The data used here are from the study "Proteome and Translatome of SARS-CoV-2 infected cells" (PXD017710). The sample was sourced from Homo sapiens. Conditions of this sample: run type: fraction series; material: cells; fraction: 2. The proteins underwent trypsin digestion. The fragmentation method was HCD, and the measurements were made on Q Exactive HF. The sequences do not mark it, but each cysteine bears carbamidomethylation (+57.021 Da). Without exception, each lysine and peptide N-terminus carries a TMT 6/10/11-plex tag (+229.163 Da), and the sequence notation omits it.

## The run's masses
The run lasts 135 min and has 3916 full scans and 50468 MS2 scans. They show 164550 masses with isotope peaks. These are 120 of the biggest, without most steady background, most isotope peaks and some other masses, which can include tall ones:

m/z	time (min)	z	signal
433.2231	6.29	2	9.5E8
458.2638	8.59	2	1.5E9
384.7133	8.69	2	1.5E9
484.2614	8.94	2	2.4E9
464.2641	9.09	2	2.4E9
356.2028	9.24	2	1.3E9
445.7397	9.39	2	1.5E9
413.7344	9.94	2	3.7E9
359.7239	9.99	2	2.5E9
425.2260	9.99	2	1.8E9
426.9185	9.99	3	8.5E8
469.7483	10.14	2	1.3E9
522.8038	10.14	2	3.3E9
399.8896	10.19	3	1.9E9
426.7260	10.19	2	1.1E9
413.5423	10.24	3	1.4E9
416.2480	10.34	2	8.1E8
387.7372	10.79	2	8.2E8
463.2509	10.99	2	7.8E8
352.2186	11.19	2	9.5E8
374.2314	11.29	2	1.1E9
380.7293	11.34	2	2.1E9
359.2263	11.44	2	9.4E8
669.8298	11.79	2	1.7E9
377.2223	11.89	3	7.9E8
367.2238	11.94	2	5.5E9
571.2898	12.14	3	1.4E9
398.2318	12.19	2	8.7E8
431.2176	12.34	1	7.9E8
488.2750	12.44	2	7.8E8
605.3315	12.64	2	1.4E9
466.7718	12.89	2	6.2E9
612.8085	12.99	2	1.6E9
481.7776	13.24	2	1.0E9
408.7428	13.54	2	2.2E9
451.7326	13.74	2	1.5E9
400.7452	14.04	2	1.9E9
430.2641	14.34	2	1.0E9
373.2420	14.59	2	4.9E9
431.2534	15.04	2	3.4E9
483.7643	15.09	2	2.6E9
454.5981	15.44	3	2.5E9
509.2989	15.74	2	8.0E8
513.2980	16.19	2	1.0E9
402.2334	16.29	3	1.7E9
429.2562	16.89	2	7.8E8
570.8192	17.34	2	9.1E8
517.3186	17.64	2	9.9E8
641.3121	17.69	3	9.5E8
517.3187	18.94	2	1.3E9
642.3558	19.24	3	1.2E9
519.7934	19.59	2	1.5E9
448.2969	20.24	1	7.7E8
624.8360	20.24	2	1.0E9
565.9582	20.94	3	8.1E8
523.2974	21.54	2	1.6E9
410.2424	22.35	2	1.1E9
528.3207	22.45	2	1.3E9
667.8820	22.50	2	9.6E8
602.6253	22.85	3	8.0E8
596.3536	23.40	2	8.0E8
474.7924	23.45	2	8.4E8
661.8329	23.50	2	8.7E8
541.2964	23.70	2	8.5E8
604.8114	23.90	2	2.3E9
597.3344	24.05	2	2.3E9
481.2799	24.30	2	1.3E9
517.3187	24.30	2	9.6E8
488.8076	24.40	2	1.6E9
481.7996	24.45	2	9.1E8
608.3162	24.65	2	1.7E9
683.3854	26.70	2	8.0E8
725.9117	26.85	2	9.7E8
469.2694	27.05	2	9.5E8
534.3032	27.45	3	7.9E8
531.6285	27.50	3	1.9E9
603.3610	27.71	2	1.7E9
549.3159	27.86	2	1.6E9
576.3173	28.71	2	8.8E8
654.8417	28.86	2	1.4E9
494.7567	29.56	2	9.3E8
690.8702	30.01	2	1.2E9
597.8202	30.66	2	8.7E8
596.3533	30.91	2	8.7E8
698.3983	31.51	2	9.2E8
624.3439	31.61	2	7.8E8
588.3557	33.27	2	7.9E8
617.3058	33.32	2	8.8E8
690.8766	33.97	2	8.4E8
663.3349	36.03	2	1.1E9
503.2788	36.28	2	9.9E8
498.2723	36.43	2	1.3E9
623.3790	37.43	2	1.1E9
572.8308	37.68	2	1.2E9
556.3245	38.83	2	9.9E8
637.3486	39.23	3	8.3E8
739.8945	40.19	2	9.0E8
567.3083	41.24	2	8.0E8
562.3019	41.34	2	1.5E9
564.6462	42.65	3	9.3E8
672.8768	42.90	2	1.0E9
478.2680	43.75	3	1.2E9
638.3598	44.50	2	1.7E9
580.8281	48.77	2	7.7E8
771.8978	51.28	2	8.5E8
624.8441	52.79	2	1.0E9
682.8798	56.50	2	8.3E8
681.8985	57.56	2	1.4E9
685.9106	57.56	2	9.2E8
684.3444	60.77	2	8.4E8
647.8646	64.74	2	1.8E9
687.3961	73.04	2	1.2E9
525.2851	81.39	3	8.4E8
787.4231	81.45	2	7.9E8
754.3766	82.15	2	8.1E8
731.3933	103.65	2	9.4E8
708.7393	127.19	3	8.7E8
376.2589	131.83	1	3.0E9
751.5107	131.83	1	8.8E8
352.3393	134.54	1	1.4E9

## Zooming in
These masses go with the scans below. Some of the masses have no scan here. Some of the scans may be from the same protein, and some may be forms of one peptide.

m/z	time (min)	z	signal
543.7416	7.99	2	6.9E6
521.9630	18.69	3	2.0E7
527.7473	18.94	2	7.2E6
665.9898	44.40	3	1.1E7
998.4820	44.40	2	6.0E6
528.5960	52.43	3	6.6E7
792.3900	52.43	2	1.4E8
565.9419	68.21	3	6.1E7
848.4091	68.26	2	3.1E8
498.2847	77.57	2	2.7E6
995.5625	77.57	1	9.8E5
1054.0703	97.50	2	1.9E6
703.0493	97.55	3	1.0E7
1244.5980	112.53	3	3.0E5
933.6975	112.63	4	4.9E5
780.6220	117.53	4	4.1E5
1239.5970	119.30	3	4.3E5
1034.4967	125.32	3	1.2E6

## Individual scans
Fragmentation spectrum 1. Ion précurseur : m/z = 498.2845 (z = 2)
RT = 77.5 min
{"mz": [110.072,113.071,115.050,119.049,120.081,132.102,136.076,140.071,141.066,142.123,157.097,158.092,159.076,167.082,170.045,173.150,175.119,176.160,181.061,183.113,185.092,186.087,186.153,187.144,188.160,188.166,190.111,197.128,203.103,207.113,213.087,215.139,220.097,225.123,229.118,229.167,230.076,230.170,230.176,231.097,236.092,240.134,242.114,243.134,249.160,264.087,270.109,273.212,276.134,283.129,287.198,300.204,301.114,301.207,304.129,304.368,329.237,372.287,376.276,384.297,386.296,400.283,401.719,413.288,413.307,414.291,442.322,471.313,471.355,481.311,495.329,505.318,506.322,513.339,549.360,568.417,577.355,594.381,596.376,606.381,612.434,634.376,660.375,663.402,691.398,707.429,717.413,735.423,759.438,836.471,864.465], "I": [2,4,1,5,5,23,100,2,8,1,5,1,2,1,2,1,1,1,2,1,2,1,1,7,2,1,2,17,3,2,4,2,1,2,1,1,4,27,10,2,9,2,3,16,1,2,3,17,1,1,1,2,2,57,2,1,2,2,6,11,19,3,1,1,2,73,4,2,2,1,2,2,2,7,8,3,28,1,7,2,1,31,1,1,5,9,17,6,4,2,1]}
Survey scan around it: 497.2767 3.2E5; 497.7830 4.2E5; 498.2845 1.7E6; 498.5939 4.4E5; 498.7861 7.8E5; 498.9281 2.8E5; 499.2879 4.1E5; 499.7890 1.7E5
Putative peptide: AIYGTEL, probability 98%
Source protein: Beta-1,3-galactosyl-O-glycosyl-glycoprotein beta-1,6-N-acetylglucosaminyltransferase 3 (GCNT3, O95395)
Matched peaks: y1 = 132.102; b1 = 301.207; b2 = 414.291; b3 = 577.355; b4 = 634.376; b5 = 735.423; b6 = 864.465; y2-H2O = 243.134; b5-H2O = 717.413; a1 = 273.212; a2 = 386.296; a3 = 549.360; a4 = 606.381; a5 = 707.429; a6 = 836.471; internal GT-H2O = 141.066; internal GT = 159.076; internal TE-CO = 203.103; internal TE-H2O = 213.087; internal TE = 231.097; immonium Y = 136.076; tag ion = 230.170

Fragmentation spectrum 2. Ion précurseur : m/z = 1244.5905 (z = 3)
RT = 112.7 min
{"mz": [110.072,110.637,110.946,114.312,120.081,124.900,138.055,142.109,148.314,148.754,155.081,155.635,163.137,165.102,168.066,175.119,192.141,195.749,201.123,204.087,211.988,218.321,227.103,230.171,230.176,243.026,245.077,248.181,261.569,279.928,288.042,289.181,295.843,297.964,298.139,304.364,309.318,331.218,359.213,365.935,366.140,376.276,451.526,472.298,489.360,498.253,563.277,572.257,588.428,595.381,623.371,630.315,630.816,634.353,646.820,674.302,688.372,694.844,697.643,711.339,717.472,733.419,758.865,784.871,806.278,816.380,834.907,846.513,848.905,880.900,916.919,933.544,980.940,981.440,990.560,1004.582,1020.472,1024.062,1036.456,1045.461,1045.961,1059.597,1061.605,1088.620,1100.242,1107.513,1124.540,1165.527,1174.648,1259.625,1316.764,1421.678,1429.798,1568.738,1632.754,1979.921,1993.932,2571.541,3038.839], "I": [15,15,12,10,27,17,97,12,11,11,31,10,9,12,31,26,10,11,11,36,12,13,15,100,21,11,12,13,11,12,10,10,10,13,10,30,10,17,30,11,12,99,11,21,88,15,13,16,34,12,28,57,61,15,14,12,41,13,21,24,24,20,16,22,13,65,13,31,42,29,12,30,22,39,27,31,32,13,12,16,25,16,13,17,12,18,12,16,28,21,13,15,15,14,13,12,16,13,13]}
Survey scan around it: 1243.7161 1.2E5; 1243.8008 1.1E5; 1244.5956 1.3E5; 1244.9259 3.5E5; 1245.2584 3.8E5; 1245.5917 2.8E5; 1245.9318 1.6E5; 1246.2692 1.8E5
Putative peptide: ELTDRNWDQEDEAEEVGTFSM(ox)ASEEVLK, probability 99%
Source protein: Nuclear pore complex protein Nup50 (NUP50, Q9UKX7)
Matched peaks: y1 = 376.276; y2 = 489.360; y3 = 588.428; y4 = 717.472; y5 = 846.513; y6 = 933.544; y7 = 1004.582; b1 = 359.213; b2 = 472.298; b4 = 688.372; b8 = 1259.625; b8++ = 630.315; b10++ = 758.865; b11++ = 816.380; b12++ = 880.900; b14++ = 980.940; b15++ = 1045.461; y9-CH4SO = 1174.648; b15-H2O++ = 1036.456; b18-NH3++ = 1165.527; a1 = 331.218; internal DRNW = 572.257; immonium F = 120.081; tag ion = 230.171; b8++ 13C = 630.816; b14++ 13C = 981.440; b15++ 13C = 1045.961

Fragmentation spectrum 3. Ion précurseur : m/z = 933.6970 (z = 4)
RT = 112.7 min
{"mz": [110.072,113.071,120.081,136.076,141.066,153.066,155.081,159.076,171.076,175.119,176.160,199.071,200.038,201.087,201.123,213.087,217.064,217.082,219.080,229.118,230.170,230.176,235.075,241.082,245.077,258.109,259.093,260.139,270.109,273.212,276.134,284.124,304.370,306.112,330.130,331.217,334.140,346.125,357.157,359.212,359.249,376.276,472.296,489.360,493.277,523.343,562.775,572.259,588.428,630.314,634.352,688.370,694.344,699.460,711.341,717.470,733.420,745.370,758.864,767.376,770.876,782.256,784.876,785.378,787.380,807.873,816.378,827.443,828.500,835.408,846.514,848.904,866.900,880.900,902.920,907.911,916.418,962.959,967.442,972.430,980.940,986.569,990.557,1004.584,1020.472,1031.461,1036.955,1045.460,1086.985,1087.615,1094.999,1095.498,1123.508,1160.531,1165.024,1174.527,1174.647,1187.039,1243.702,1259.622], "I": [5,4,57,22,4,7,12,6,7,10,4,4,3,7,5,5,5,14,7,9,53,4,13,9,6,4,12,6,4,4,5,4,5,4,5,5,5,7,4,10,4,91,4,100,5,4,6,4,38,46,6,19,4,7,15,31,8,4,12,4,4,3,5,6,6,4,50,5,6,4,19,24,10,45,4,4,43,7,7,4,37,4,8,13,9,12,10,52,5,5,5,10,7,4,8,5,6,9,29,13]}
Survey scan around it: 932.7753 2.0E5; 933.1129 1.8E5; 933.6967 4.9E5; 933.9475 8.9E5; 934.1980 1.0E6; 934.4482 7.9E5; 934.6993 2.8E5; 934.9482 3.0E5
Same neutral mass as scan 2, at another charge and at about the same time. Recurring here: scan 2's b14++, b15++, y1, y2, y3, y4, y5 and y7.
Putative peptide: ELTDRNWDQEDEAEEVGTFSM(ox)ASEEVLK, probability 99%
Source protein: Nuclear pore complex protein Nup50 (NUP50, Q9UKX7)
Matched peaks: y1 = 376.276; y2 = 489.360; y3 = 588.428; y4 = 717.470; y5 = 846.514; y7 = 1004.584; b1 = 359.212; b2 = 472.296; b4 = 688.370; b8 = 1259.622; b8++ = 630.314; b9++ = 694.344; b10++ = 758.864; b11++ = 816.378; b12++ = 880.900; b13++ = 916.418; b14++ = 980.940; b15++ = 1045.460; b16++ = 1094.999; b17++ = 1123.508; y1-NH3 = 359.249; y4-H2O = 699.460; y5-H2O = 828.500; y7-H2O = 986.569; y8-CH4SO = 1087.615; y9-CH4SO = 1174.647; b5-NH3 = 827.443; b13-NH3++ = 907.911; b14-NH3++ = 972.430; b15-NH3++ = 1036.955; b18-H2O++ = 1165.024; a1 = 331.217; internal GT-H2O = 141.066; internal GT = 159.076; internal TD-H2O = 199.071; internal EA = 201.087; internal EV-CO = 201.123; internal SM(ox)-H2O = 217.064; internal TD = 217.082; internal M(ox)A = 219.080; internal EV = 229.118; internal SM(ox) = 235.075; internal EE-H2O = 241.082; internal ED = 245.077; internal QE = 258.109; internal EE = 259.093; internal SM(ox)A = 306.112; internal EAE = 330.130; internal SEE = 346.125; internal DRNW = 572.259; immonium F = 120.081; tag ion = 230.170; b16++ 13C = 1095.498

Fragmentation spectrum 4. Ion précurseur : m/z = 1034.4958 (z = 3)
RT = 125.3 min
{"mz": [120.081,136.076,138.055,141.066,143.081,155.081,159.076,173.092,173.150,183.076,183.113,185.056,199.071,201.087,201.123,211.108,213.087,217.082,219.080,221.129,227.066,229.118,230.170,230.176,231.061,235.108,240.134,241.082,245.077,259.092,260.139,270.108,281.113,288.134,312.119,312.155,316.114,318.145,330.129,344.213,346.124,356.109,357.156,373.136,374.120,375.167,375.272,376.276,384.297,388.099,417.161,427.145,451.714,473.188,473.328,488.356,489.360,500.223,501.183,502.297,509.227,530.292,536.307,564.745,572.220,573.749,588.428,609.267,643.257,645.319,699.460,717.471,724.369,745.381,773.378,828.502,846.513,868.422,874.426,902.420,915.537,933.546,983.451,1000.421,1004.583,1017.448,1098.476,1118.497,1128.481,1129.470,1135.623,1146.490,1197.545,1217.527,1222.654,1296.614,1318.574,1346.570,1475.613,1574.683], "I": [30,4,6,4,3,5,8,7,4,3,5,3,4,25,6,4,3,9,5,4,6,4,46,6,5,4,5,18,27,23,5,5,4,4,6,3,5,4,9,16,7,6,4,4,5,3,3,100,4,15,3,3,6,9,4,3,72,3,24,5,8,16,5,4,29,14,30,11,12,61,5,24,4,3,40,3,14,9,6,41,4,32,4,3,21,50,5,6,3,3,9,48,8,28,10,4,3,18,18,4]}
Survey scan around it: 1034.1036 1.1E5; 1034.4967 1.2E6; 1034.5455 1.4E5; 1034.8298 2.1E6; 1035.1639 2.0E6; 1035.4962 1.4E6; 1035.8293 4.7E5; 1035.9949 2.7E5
Relative to scan 2, the neutral mass is about 630.28 Da lighter. Shared peaks include that scan's y1, y2, y3, y4, y5, y6 and y7.
Putative peptide: NWDQEDEAEEVGTFSMASEEVLK, probability 99%
Source protein: Nuclear pore complex protein Nup50 (NUP50, Q9UKX7)
Matched peaks: y1 = 376.276; y2 = 489.360; y3 = 588.428; y4 = 717.471; y5 = 846.513; y6 = 933.546; y7 = 1004.583; y8 = 1135.623; y9 = 1222.654; b1 = 344.213; b2 = 530.292; b3 = 645.319; b4 = 773.378; b5 = 902.420; b6 = 1017.448; b7 = 1146.490; b8 = 1217.527; b9 = 1346.570; b10 = 1475.613; b11 = 1574.683; y4-H2O = 699.460; y5-H2O = 828.502; y6-H2O = 915.537; b6-NH3 = 1000.421; b7-H2O = 1128.481; b7-NH3 = 1129.470; a2 = 502.297; a4 = 745.381; a5 = 874.426; a7 = 1118.497; a9 = 1318.574; internal GT-H2O = 141.066; internal GT = 159.076; internal EA-CO = 173.092; internal EA-H2O = 183.076; internal SE-H2O = 199.071; internal EA = 201.087; internal EV-CO = 201.123; internal EV-H2O = 211.108; internal SE = 217.082; internal SM = 219.080; internal ED-H2O = 227.066; internal EV = 229.118; internal FS = 235.108; internal EE-H2O = 241.082; internal ED = 245.077; internal EE = 259.092; internal EAE-H2O = 312.119; internal DEA = 316.114; internal EAE = 330.129; internal SEE = 346.124; internal EDE-H2O = 356.109; internal DQE = 373.136; internal EDE = 374.120; internal ASEE = 417.161; immonium F = 120.081; tag ion = 230.170

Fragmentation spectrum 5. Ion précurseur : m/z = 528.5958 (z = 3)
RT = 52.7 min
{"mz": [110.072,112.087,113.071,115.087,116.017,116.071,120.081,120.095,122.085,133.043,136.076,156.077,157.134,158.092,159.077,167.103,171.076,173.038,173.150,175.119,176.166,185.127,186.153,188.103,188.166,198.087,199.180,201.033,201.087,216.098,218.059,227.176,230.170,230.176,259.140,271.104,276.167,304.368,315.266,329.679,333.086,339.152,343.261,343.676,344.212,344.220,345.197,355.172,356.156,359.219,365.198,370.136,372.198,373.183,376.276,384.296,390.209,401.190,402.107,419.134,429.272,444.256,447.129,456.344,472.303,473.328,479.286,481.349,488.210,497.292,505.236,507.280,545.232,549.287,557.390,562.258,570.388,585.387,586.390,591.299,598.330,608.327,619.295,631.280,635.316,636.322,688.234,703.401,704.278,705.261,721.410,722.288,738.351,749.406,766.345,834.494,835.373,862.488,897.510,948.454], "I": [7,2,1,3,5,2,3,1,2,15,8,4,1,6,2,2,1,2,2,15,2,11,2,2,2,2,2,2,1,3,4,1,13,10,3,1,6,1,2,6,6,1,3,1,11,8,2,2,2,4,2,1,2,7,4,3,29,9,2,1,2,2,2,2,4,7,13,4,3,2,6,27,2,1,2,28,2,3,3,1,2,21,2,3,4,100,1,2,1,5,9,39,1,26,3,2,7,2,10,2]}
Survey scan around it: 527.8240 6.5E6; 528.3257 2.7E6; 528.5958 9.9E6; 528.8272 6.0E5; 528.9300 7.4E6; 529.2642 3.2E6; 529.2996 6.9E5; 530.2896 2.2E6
Putative peptide: NYELLCGDNTR, probability 99%
Source protein: Serotransferrin (TF, Q29443, Bos taurus), a common contaminant
Matched peaks: y1 = 175.119; y2 = 276.167; y3 = 390.209; y4 = 505.236; y5 = 562.258; y6 = 722.288; y7 = 835.373; y8 = 948.454; b1 = 344.212; b2 = 507.280; b3 = 636.322; b4 = 749.406; b5 = 862.488; y1-NH3 = 158.092; y2-NH3 = 259.140; y3-H2O = 372.198; y3-NH3 = 373.183; y4-NH3 = 488.210; y5-NH3 = 545.232; y6-H2O = 704.278; y6-NH3 = 705.261; b3-NH3 = 619.295; a2 = 479.286; a3 = 608.327; a4 = 721.410; a5 = 834.494; internal NT-CO = 188.103; internal NT-H2O = 198.087; internal LL-CO = 199.180; internal NT = 216.098; internal CG = 218.059; internal LL = 227.176; internal CGD = 333.086; internal CGDN = 447.129; immonium R-NH3 = 112.087; immonium C(cam) = 133.043; immonium Y = 136.076; tag ion = 230.170

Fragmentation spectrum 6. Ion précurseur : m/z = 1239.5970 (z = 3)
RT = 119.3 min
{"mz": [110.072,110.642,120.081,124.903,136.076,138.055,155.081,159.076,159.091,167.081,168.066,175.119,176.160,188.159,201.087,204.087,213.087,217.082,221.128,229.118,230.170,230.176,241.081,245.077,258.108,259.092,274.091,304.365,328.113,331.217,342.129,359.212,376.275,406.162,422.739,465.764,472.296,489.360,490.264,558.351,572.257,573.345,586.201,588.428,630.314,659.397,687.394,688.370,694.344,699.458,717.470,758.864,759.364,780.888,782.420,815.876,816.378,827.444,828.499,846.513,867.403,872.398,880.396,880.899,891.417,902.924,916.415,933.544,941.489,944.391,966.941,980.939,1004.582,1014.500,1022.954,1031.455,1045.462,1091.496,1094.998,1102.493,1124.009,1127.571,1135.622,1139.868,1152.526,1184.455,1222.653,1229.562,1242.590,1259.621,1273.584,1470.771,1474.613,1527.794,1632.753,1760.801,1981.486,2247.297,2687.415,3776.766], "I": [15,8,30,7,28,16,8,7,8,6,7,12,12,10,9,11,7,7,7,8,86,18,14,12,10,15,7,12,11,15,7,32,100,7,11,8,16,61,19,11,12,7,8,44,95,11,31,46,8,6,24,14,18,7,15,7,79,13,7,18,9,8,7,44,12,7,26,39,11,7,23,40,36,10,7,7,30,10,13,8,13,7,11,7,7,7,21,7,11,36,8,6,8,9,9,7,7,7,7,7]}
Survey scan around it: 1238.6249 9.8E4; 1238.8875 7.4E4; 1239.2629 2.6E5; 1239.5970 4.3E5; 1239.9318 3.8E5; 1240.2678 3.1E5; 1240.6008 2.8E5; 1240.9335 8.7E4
Putative peptide: ELTDRNWDQEDEAEEVGTFSMASEEVLK picked at isotope +1, probability 99%
Source protein: Nuclear pore complex protein Nup50 (NUP50, Q9UKX7)
Matched peaks: y1 = 376.275; y2 = 489.360; y3 = 588.428; y4 = 717.470; y5 = 846.513; y6 = 933.544; y7 = 1004.582; y8 = 1135.622; y9 = 1222.653; y11 = 1470.771; y12 = 1527.794; b1 = 359.212; b2 = 472.296; b3 = 573.345; b4 = 688.370; b5++ = 422.739; b8 = 1259.621; b8++ = 630.314; b9++ = 694.344; b10++ = 758.864; b11++ = 816.378; b12 = 1760.801; b12++ = 880.899; b13++ = 916.415; b14++ = 980.939; b15++ = 1045.462; b16++ = 1094.998; y4-H2O = 699.458; y5-H2O = 828.499; b5-NH3 = 827.444; b6-NH3 = 941.489; b7-NH3 = 1127.571; b8-NH3 = 1242.590; a1 = 331.217; internal GT = 159.076; internal EA = 201.087; internal TD = 217.082; internal EV = 229.118; internal EE-H2O = 241.081; internal ED = 245.077; internal QE = 258.108; internal EE = 259.092; internal DRNW = 572.257; immonium F = 120.081; immonium W = 159.091; tag ion = 230.170; b10++ 13C = 759.364

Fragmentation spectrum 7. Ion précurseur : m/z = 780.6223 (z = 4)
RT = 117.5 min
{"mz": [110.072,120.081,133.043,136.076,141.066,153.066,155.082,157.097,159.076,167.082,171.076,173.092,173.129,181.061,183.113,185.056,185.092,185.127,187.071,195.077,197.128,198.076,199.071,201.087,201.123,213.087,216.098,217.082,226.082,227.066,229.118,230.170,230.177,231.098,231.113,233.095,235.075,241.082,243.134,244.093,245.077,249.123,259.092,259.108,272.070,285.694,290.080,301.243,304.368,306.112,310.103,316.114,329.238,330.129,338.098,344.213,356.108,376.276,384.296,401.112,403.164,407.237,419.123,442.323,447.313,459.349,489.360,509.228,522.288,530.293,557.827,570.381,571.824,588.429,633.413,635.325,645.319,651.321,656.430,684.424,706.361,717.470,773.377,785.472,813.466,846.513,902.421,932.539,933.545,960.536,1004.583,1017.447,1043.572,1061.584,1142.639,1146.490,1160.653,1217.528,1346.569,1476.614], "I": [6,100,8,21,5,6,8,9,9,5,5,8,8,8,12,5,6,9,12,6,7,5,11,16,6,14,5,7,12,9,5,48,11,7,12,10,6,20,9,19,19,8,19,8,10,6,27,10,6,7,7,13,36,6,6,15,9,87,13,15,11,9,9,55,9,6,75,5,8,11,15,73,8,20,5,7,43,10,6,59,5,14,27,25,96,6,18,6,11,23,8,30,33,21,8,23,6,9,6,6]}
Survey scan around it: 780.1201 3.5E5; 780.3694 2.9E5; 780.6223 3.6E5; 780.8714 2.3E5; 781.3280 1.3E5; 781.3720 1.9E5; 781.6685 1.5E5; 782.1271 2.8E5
Putative peptide: NWDQEDEAEEVGTFSM(ox)ASEEVLK picked at isotope +2, probability 99%
Source protein: Nuclear pore complex protein Nup50 (NUP50, Q9UKX7)
Matched peaks: y1 = 376.276; y2 = 489.360; y3 = 588.429; y4 = 717.470; y5 = 846.513; y6 = 933.545; y7 = 1004.583; b1 = 344.213; b2 = 530.293; b3 = 645.319; b4 = 773.377; b5 = 902.421; b6 = 1017.447; b7 = 1146.490; b8 = 1217.528; b9 = 1346.569; internal SM(ox)A = 306.112; internal DEA = 316.114; internal EAE = 330.129; immonium F = 120.081; tag ion = 230.170

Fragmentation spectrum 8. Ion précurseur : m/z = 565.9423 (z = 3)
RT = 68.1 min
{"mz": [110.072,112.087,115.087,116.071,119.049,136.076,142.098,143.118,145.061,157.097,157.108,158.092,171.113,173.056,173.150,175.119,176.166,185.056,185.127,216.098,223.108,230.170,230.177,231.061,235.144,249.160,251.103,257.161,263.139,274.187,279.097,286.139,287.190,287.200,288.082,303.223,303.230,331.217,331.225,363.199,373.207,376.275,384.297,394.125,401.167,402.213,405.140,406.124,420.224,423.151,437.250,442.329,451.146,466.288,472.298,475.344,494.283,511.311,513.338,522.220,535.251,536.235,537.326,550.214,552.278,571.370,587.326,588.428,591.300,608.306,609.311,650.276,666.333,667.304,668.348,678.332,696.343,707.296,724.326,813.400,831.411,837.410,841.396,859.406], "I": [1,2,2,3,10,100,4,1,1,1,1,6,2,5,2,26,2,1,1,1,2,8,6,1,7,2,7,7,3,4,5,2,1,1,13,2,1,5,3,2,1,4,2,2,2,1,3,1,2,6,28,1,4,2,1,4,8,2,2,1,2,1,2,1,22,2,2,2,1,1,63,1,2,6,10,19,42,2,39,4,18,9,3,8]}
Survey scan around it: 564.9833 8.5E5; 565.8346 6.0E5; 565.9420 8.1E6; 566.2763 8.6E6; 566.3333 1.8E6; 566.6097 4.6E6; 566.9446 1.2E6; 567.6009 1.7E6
Putative peptide: TYDSYLGDDYVR, probability 99%
Source protein: Serotransferrin (TF, Q29443, Bos taurus), a common contaminant
Matched peaks: y1 = 175.119; y2 = 274.187; y3 = 437.250; y4 = 552.278; y5 = 667.304; y6 = 724.326; y7 = 837.410; b1 = 331.217; b2 = 494.283; b3 = 609.311; b4 = 696.343; b5 = 859.406; y1-H2O = 157.108; y1-NH3 = 158.092; y2-NH3 = 257.161; y3-NH3 = 420.224; y4-NH3 = 535.251; y5-NH3 = 650.276; y6-NH3 = 707.296; b3-H2O = 591.300; b4-H2O = 678.332; b5-H2O = 841.396; a1 = 303.223; a2 = 466.288; a4 = 668.348; a5 = 831.411; internal LG-CO = 143.118; internal GD-CO = 145.061; internal LG = 171.113; internal GD = 173.056; internal SY-CO = 223.108; internal DD = 231.061; internal YV-CO = 235.144; internal SY = 251.103; internal YV = 263.139; internal YD = 279.097; internal LGD = 286.139; internal GDD = 288.082; internal DDY = 394.125; internal LGDD = 401.167; internal GDDY = 451.146; immonium R-NH3 = 112.087; immonium Y = 136.076; tag ion = 230.170

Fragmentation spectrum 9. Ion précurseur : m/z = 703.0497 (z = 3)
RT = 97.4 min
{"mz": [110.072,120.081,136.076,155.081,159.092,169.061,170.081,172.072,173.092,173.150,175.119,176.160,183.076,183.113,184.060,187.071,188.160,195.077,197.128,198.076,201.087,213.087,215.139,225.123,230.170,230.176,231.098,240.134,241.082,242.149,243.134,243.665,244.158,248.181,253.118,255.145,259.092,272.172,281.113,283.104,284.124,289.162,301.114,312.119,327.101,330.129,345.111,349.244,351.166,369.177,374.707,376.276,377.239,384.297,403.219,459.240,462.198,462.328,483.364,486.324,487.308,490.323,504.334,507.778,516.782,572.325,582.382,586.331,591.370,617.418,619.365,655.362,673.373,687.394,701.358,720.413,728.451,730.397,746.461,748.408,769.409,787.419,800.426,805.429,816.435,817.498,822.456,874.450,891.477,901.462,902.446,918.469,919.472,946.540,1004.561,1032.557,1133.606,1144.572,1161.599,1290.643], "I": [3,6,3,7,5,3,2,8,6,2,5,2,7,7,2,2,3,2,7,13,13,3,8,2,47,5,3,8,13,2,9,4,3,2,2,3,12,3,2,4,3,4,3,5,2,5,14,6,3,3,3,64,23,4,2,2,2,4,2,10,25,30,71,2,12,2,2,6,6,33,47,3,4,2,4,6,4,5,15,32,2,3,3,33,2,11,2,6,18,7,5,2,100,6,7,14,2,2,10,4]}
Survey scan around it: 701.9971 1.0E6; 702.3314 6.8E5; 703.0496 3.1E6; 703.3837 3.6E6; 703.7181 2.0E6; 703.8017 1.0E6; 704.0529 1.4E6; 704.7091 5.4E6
Putative peptide: FLEEGNLEEAEIQK, probability 99%
Source protein: Oxysterol-binding protein-related protein 3 (OSBPL3, Q9H4L5)
Matched peaks: y1 = 376.276; y2 = 504.334; y3 = 617.418; y4 = 746.461; y5 = 817.498; y6 = 946.540; b1 = 377.239; b2 = 490.323; b3 = 619.365; b4 = 748.408; b5 = 805.429; b6 = 919.472; b7 = 1032.557; b8 = 1161.599; b9 = 1290.643; y2-H2O = 486.324; y2-NH3 = 487.308; y2-NH3++ = 244.158; y4-H2O = 728.451; b4-H2O = 730.397; b5-H2O = 787.419; b6-H2O = 901.462; b6-NH3 = 902.446; b8-NH3 = 1144.572; a1 = 349.244; a2 = 462.328; a3 = 591.370; a4 = 720.413; a6 = 891.477; a7 = 1004.561; a8 = 1133.606; internal EG-H2O = 169.061; internal GN = 172.072; internal EA-CO = 173.092; internal EA-H2O = 183.076; internal EG = 187.071; internal EA = 201.087; internal LE-CO = 215.139; internal LE-H2O = 225.123; internal EE-CO = 231.098; internal EE-H2O = 241.082; internal IQ = 242.149; internal LE = 243.134; internal EE = 259.092; internal EGN-H2O = 283.104; internal EGN = 301.114; internal EEA-H2O = 312.119; internal EEA = 330.129; immonium F = 120.081; tag ion = 230.170

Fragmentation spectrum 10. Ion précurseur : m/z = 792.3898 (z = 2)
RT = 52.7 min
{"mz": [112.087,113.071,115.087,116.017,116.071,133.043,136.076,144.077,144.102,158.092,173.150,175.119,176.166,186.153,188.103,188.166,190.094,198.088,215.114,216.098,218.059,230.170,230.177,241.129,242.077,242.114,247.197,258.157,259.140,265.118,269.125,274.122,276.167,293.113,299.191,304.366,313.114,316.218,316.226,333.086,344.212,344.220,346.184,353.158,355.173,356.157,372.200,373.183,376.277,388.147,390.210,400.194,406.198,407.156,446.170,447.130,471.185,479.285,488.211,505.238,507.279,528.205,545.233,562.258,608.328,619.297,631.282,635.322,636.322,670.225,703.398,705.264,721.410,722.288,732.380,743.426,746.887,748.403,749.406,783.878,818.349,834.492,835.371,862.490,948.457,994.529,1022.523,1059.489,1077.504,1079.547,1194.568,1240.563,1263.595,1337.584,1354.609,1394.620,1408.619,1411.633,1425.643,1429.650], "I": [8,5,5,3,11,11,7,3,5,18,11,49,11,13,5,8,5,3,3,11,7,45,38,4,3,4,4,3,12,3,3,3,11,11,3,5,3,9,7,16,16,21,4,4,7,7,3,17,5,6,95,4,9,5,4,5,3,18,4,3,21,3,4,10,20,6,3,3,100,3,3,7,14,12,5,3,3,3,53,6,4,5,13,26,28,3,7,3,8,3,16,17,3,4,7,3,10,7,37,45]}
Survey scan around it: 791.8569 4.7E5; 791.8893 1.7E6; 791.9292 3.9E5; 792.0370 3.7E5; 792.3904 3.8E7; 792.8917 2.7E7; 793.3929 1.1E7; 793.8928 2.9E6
The same neutral mass as scan 5, at another charge and at about the same time. Shared peaks include scan 5's y1, y2, y3, y4, y5, y6, y7 and y8.
Putative peptide: NYELLCGDNTR, probability 99%
Source protein: Serotransferrin (TF, Q29443, Bos taurus), a common contaminant
Matched peaks: y1 = 175.119; y2 = 276.167; y3 = 390.210; y4 = 505.238; y5 = 562.258; y6 = 722.288; y7 = 835.371; y8 = 948.457; y9 = 1077.504; y10 = 1240.563; b1 = 344.212; b2 = 507.279; b3 = 636.322; b4 = 749.406; b5 = 862.490; b6 = 1022.523; b7 = 1079.547; b8 = 1194.568; y1-NH3 = 158.092; y2-H2O = 258.157; y2-NH3 = 259.140; y3-H2O = 372.200; y3-NH3 = 373.183; y4-NH3 = 488.211; y5-NH3 = 545.233; y6-NH3 = 705.264; y7-NH3 = 818.349; y9-H2O = 1059.489; b3-NH3 = 619.297; b4-NH3 = 732.380; a1 = 316.218; a2 = 479.285; a3 = 608.328; a4 = 721.410; a5 = 834.492; a6 = 994.529; precursor-NH3++ = 783.878; internal NT-CO = 188.103; internal NT-H2O = 198.088; internal NT = 216.098; internal CG = 218.059; internal YE-CO = 265.118; internal LC = 274.122; internal YE = 293.113; internal CGD = 333.086; internal GDNT = 388.147; internal YEL = 406.198; internal LCGD = 446.170; internal CGDN = 447.130; immonium R-NH3 = 112.087; immonium C(cam) = 133.043; immonium Y = 136.076; tag ion = 230.170

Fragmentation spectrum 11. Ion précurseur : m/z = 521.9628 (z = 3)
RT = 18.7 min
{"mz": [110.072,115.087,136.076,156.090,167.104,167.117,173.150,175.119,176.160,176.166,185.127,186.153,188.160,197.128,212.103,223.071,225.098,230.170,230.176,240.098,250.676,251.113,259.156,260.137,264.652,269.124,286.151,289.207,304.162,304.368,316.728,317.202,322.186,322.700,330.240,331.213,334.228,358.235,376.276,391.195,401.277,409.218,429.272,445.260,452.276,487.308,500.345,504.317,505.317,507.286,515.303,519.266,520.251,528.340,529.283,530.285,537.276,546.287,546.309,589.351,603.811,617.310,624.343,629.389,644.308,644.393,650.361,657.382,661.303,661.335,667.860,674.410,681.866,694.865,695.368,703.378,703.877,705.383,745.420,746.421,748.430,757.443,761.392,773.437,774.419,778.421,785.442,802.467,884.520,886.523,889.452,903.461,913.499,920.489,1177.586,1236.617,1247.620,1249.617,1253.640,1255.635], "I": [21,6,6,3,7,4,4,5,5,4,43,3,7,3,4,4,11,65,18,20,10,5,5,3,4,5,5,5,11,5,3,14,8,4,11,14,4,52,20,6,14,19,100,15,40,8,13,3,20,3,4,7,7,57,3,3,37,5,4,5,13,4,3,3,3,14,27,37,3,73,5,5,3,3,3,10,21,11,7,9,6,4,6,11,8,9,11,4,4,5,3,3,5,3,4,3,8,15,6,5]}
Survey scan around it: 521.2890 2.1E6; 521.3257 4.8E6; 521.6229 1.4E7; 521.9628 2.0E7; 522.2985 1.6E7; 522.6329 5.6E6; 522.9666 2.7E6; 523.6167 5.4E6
Putative peptide: SQTDIEREK, probability 99%
Source protein: Oxysterol-binding protein-related protein 3 (OSBPL3, Q9H4L5)
Matched peaks: y1 = 376.276; y2 = 505.317; y3++ = 331.213; y5++ = 452.276; y8++ = 624.343; b1 = 317.202; b2 = 445.260; b3 = 546.309; b4 = 661.335; b5 = 774.419; b6 = 903.461; b7++ = 530.285; y2-H2O = 487.308; y3-NH3 = 644.393; y3-NH3++ = 322.700; y4-NH3 = 773.437; y5-NH3 = 886.523; b3-NH3 = 529.283; b4-NH3 = 644.308; a1 = 289.207; a5 = 746.421; tag ion = 230.170

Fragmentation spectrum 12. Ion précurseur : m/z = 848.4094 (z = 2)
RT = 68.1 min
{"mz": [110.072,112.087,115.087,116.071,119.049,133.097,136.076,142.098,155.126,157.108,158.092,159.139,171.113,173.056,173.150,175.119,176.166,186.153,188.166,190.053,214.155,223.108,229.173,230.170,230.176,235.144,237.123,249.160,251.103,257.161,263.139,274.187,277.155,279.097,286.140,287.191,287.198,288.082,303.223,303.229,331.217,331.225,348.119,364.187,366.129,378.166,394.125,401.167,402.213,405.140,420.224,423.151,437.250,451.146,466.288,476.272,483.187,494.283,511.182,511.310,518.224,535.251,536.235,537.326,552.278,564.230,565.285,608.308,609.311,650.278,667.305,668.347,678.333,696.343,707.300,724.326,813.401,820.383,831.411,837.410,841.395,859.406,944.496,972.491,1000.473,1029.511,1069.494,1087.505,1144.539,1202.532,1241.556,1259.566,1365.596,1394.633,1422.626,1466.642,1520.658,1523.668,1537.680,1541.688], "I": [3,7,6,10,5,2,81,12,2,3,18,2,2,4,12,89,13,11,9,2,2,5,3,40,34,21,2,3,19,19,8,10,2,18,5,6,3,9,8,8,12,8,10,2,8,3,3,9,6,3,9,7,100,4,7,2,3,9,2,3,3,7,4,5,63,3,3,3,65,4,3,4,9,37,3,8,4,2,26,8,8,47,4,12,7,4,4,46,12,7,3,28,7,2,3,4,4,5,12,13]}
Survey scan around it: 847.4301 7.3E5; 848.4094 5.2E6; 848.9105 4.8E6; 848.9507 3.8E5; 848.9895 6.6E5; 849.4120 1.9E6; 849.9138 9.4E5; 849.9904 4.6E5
Same neutral mass as scan 8, at another charge and at about the same time. Shared peaks include that scan's b5, y1, y2, y3, y4, y5, y6 and y7.
Putative peptide: TYDSYLGDDYVR, probability 99%
Source protein: Serotransferrin (TF, Q29443, Bos taurus), a common contaminant
Matched peaks: y1 = 175.119; y2 = 274.187; y3 = 437.250; y4 = 552.278; y5 = 667.305; y6 = 724.326; y7 = 837.410; y8 = 1000.473; y9 = 1087.505; y10 = 1202.532; y11 = 1365.596; b1 = 331.217; b2 = 494.283; b3 = 609.311; b4 = 696.343; b5 = 859.406; b6 = 972.491; b7 = 1029.511; b8 = 1144.539; b9 = 1259.566; b10 = 1422.626; y1-H2O = 157.108; y1-NH3 = 158.092; y2-NH3 = 257.161; y3-NH3 = 420.224; y4-NH3 = 535.251; y5-NH3 = 650.278; y6-NH3 = 707.300; y7-NH3 = 820.383; y9-H2O = 1069.494; b2-H2O = 476.272; b4-H2O = 678.333; b5-H2O = 841.395; b9-H2O = 1241.556; a1 = 303.223; a2 = 466.288; a4 = 668.347; a5 = 831.411; a6 = 944.496; a10 = 1394.633; internal LG = 171.113; internal GD = 173.056; internal SY-CO = 223.108; internal YV-CO = 235.144; internal YL-CO = 249.160; internal SY = 251.103; internal YV = 263.139; internal YL = 277.155; internal YD = 279.097; internal LGD = 286.140; internal GDD = 288.082; internal YDS-H2O = 348.119; internal SYL = 364.187; internal YDS = 366.129; internal DYV = 378.166; internal DDY = 394.125; internal LGDD = 401.167; internal GDDY = 451.146; immonium R-NH3 = 112.087; immonium Y = 136.076; tag ion = 230.170

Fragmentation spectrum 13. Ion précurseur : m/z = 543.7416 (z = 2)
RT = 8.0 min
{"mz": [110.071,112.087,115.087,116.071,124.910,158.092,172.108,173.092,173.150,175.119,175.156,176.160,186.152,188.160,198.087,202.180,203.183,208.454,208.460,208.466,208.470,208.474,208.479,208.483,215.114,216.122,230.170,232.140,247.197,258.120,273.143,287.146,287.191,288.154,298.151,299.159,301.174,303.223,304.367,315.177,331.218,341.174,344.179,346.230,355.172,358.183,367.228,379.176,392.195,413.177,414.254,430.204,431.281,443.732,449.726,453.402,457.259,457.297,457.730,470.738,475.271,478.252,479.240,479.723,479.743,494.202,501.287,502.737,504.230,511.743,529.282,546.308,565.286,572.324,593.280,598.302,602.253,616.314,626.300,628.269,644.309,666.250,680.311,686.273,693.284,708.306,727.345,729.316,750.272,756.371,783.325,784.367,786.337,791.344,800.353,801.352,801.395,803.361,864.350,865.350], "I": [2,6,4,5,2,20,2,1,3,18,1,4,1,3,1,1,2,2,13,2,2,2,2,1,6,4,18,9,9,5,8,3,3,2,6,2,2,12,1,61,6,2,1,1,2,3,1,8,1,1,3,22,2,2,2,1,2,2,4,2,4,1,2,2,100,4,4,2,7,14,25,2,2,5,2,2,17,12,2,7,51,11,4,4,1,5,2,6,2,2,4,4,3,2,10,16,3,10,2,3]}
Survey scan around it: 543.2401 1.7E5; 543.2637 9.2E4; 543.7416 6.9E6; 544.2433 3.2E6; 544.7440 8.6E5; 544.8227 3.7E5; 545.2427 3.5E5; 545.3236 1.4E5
Putative peptide: TM(ox)DDM(ox)GR, probability 90%
Source protein: Amine oxidase [flavin-containing] B (MAOB, P27338)
Matched peaks: y1 = 175.119; y2 = 232.140; y3 = 379.176; y4 = 494.202; b1 = 331.218; b2 = 478.252; b3 = 593.280; b4 = 708.306; y1-NH3 = 158.092; y2-NH3 = 215.114; y3-CH4SO = 315.177; y4-CH4SO = 430.204; b2-CH4SO = 414.254; b3-CH4SO = 529.282; b4-CH4SO = 644.309; b5-CH4SO = 791.344; a1 = 303.223; a3 = 565.286; a4 = 680.311; precursor-CH4SO++ = 511.743; immonium R-NH3 = 112.087; tag ion = 230.170

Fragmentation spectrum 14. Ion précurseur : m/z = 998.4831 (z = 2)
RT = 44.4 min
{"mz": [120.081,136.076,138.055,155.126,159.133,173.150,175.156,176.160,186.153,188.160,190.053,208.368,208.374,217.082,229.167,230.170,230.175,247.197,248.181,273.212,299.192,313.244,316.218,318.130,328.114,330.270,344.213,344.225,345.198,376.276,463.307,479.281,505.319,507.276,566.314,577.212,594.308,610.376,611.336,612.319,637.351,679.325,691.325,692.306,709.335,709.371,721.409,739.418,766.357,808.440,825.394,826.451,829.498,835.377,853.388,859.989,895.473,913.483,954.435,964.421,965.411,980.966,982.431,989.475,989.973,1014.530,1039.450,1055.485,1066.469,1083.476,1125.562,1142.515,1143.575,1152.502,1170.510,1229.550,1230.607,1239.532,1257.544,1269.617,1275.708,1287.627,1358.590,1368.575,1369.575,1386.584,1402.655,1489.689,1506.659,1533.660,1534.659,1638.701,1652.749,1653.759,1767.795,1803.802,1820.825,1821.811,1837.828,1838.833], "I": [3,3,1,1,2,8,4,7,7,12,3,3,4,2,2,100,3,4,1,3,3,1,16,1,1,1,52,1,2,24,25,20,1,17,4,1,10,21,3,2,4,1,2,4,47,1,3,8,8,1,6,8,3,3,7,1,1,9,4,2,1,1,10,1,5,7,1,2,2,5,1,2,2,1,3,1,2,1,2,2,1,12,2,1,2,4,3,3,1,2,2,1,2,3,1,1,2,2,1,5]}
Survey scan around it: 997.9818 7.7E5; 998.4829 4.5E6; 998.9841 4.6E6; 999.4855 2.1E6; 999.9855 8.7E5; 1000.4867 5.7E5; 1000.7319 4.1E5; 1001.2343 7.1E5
Putative peptide: NYSDGSETSSEFSK, probability 99%
Source protein: Oxysterol-binding protein-related protein 3 (OSBPL3, Q9H4L5)
Matched peaks: y1 = 376.276; y2 = 463.307; y3 = 610.376; y4 = 739.418; y5 = 826.451; y6 = 913.483; y7 = 1014.530; y8 = 1143.575; y9 = 1230.607; y10 = 1287.627; y11 = 1402.655; y12 = 1489.689; y13 = 1652.749; b1 = 344.213; b2 = 507.276; b3 = 594.308; b4 = 709.335; b5 = 766.357; b6 = 853.388; b7 = 982.431; b8 = 1083.476; b9 = 1170.510; b10 = 1257.544; b11 = 1386.584; b12 = 1533.660; y4-H2O = 721.409; y5-H2O = 808.440; y6-H2O = 895.473; y8-H2O = 1125.562; y10-H2O = 1269.617; b4-H2O = 691.325; b4-NH3 = 692.306; b6-H2O = 835.377; b7-H2O = 964.421; b7-NH3 = 965.411; b9-H2O = 1152.502; b10-H2O = 1239.532; b11-H2O = 1368.575; a1 = 316.218; a2 = 479.281; a3 = 566.314; a6 = 825.394; a7 = 954.435; a8 = 1055.485; a9 = 1142.515; a10 = 1229.550; a11 = 1358.590; precursor-H2O++ = 989.475; precursor-NH3++ = 989.973; internal SE = 217.082; internal SET = 318.130; immonium F = 120.081; immonium Y = 136.076; tag ion = 230.170; b11-H2O 13C = 1369.575; b12 13C = 1534.659; y13 13C = 1653.759

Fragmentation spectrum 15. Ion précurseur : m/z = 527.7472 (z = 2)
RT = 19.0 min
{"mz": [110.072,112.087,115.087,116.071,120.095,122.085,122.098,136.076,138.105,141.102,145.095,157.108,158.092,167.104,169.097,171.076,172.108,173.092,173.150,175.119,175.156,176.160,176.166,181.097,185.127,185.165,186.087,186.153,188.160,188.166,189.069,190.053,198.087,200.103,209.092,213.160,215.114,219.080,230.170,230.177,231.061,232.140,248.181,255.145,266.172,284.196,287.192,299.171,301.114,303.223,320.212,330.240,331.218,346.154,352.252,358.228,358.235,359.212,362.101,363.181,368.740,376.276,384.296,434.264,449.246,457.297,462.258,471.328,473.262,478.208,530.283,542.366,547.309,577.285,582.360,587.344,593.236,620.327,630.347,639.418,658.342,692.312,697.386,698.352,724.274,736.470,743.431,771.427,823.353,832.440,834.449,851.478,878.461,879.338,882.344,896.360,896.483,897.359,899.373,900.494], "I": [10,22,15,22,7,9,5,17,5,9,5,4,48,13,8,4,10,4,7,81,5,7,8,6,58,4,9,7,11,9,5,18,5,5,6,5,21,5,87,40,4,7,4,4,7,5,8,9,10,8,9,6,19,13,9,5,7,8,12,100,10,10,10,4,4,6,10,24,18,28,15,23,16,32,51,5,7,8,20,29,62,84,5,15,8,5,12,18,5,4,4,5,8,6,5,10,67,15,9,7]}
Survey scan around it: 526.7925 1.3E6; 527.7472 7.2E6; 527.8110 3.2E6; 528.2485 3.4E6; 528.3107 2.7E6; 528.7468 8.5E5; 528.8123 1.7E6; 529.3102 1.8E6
Relative to scan 13, the neutral mass is about 31.99 Da lighter. The peaks in common include scan 13's b1, y1 and y2.
Putative peptide: TMDDMGR, probability 99%
Source protein: Amine oxidase [flavin-containing] B (MAOB, P27338)
Matched peaks: y1 = 175.119; y2 = 232.140; y3 = 363.181; y4 = 478.208; y5 = 593.236; y6 = 724.274; b1 = 331.218; b2 = 462.258; b3 = 577.285; b4 = 692.312; b5 = 823.353; y1-H2O = 157.108; y1-NH3 = 158.092; y2-NH3 = 215.114; y3-NH3 = 346.154; a1 = 303.223; a2 = 434.264; internal MDD = 362.101; immonium R-NH3 = 112.087; tag ion = 230.170

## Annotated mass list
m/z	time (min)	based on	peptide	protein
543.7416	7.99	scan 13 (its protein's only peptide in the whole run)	TM(ox)DDM(ox)GR	MAOB (rests on one peptide)
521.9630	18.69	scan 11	SQTDIEREK	OSBPL3
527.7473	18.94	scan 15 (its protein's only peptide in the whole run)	TMDDMGR	MAOB (rests on one peptide)
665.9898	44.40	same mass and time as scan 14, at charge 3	NYSDGSETSSEFSK	OSBPL3
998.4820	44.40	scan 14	NYSDGSETSSEFSK	OSBPL3
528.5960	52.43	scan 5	NYELLCGDNTR	TF of Bos taurus, a contaminant
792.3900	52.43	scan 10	NYELLCGDNTR	TF of Bos taurus, a contaminant
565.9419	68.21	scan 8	TYDSYLGDDYVR	TF of Bos taurus, a contaminant
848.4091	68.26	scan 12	TYDSYLGDDYVR	TF of Bos taurus, a contaminant
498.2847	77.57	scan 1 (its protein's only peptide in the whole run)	AIYGTEL	GCNT3 (rests on one peptide)
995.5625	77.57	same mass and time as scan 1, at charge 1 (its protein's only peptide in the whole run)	AIYGTEL	GCNT3 (rests on one peptide)
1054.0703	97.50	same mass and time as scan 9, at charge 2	FLEEGNLEEAEIQK	OSBPL3
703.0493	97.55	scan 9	FLEEGNLEEAEIQK	OSBPL3
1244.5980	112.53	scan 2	ELTDRNWDQEDEAEEVGTFSM(ox)ASEEVLK	NUP50
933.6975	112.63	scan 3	ELTDRNWDQEDEAEEVGTFSM(ox)ASEEVLK	NUP50
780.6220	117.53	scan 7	NWDQEDEAEEVGTFSM(ox)ASEEVLK picked at isotope +2	NUP50
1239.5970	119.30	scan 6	ELTDRNWDQEDEAEEVGTFSMASEEVLK picked at isotope +1	NUP50
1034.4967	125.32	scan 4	NWDQEDEAEEVGTFSMASEEVLK	NUP50

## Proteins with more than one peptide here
- Scans 2, 3, 4, 6 and 7: 2 peptides of Nuclear pore complex protein Nup50 (NUP50, Q9UKX7). These scans cover residues 9-36 of its 468 residues.
- Scans 5, 8, 10 and 12: 2 peptides of Serotransferrin (TF, Q29443, Bos taurus), a common contaminant. These scans cover residues 245-255 and 671-682 of its 704 residues.
- Scans 9, 11 and 14: 3 peptides of Oxysterol-binding protein-related protein 3 (OSBPL3, Q9H4L5). These scans cover residues 86-94, 318-331 and 816-829 of its 887 residues.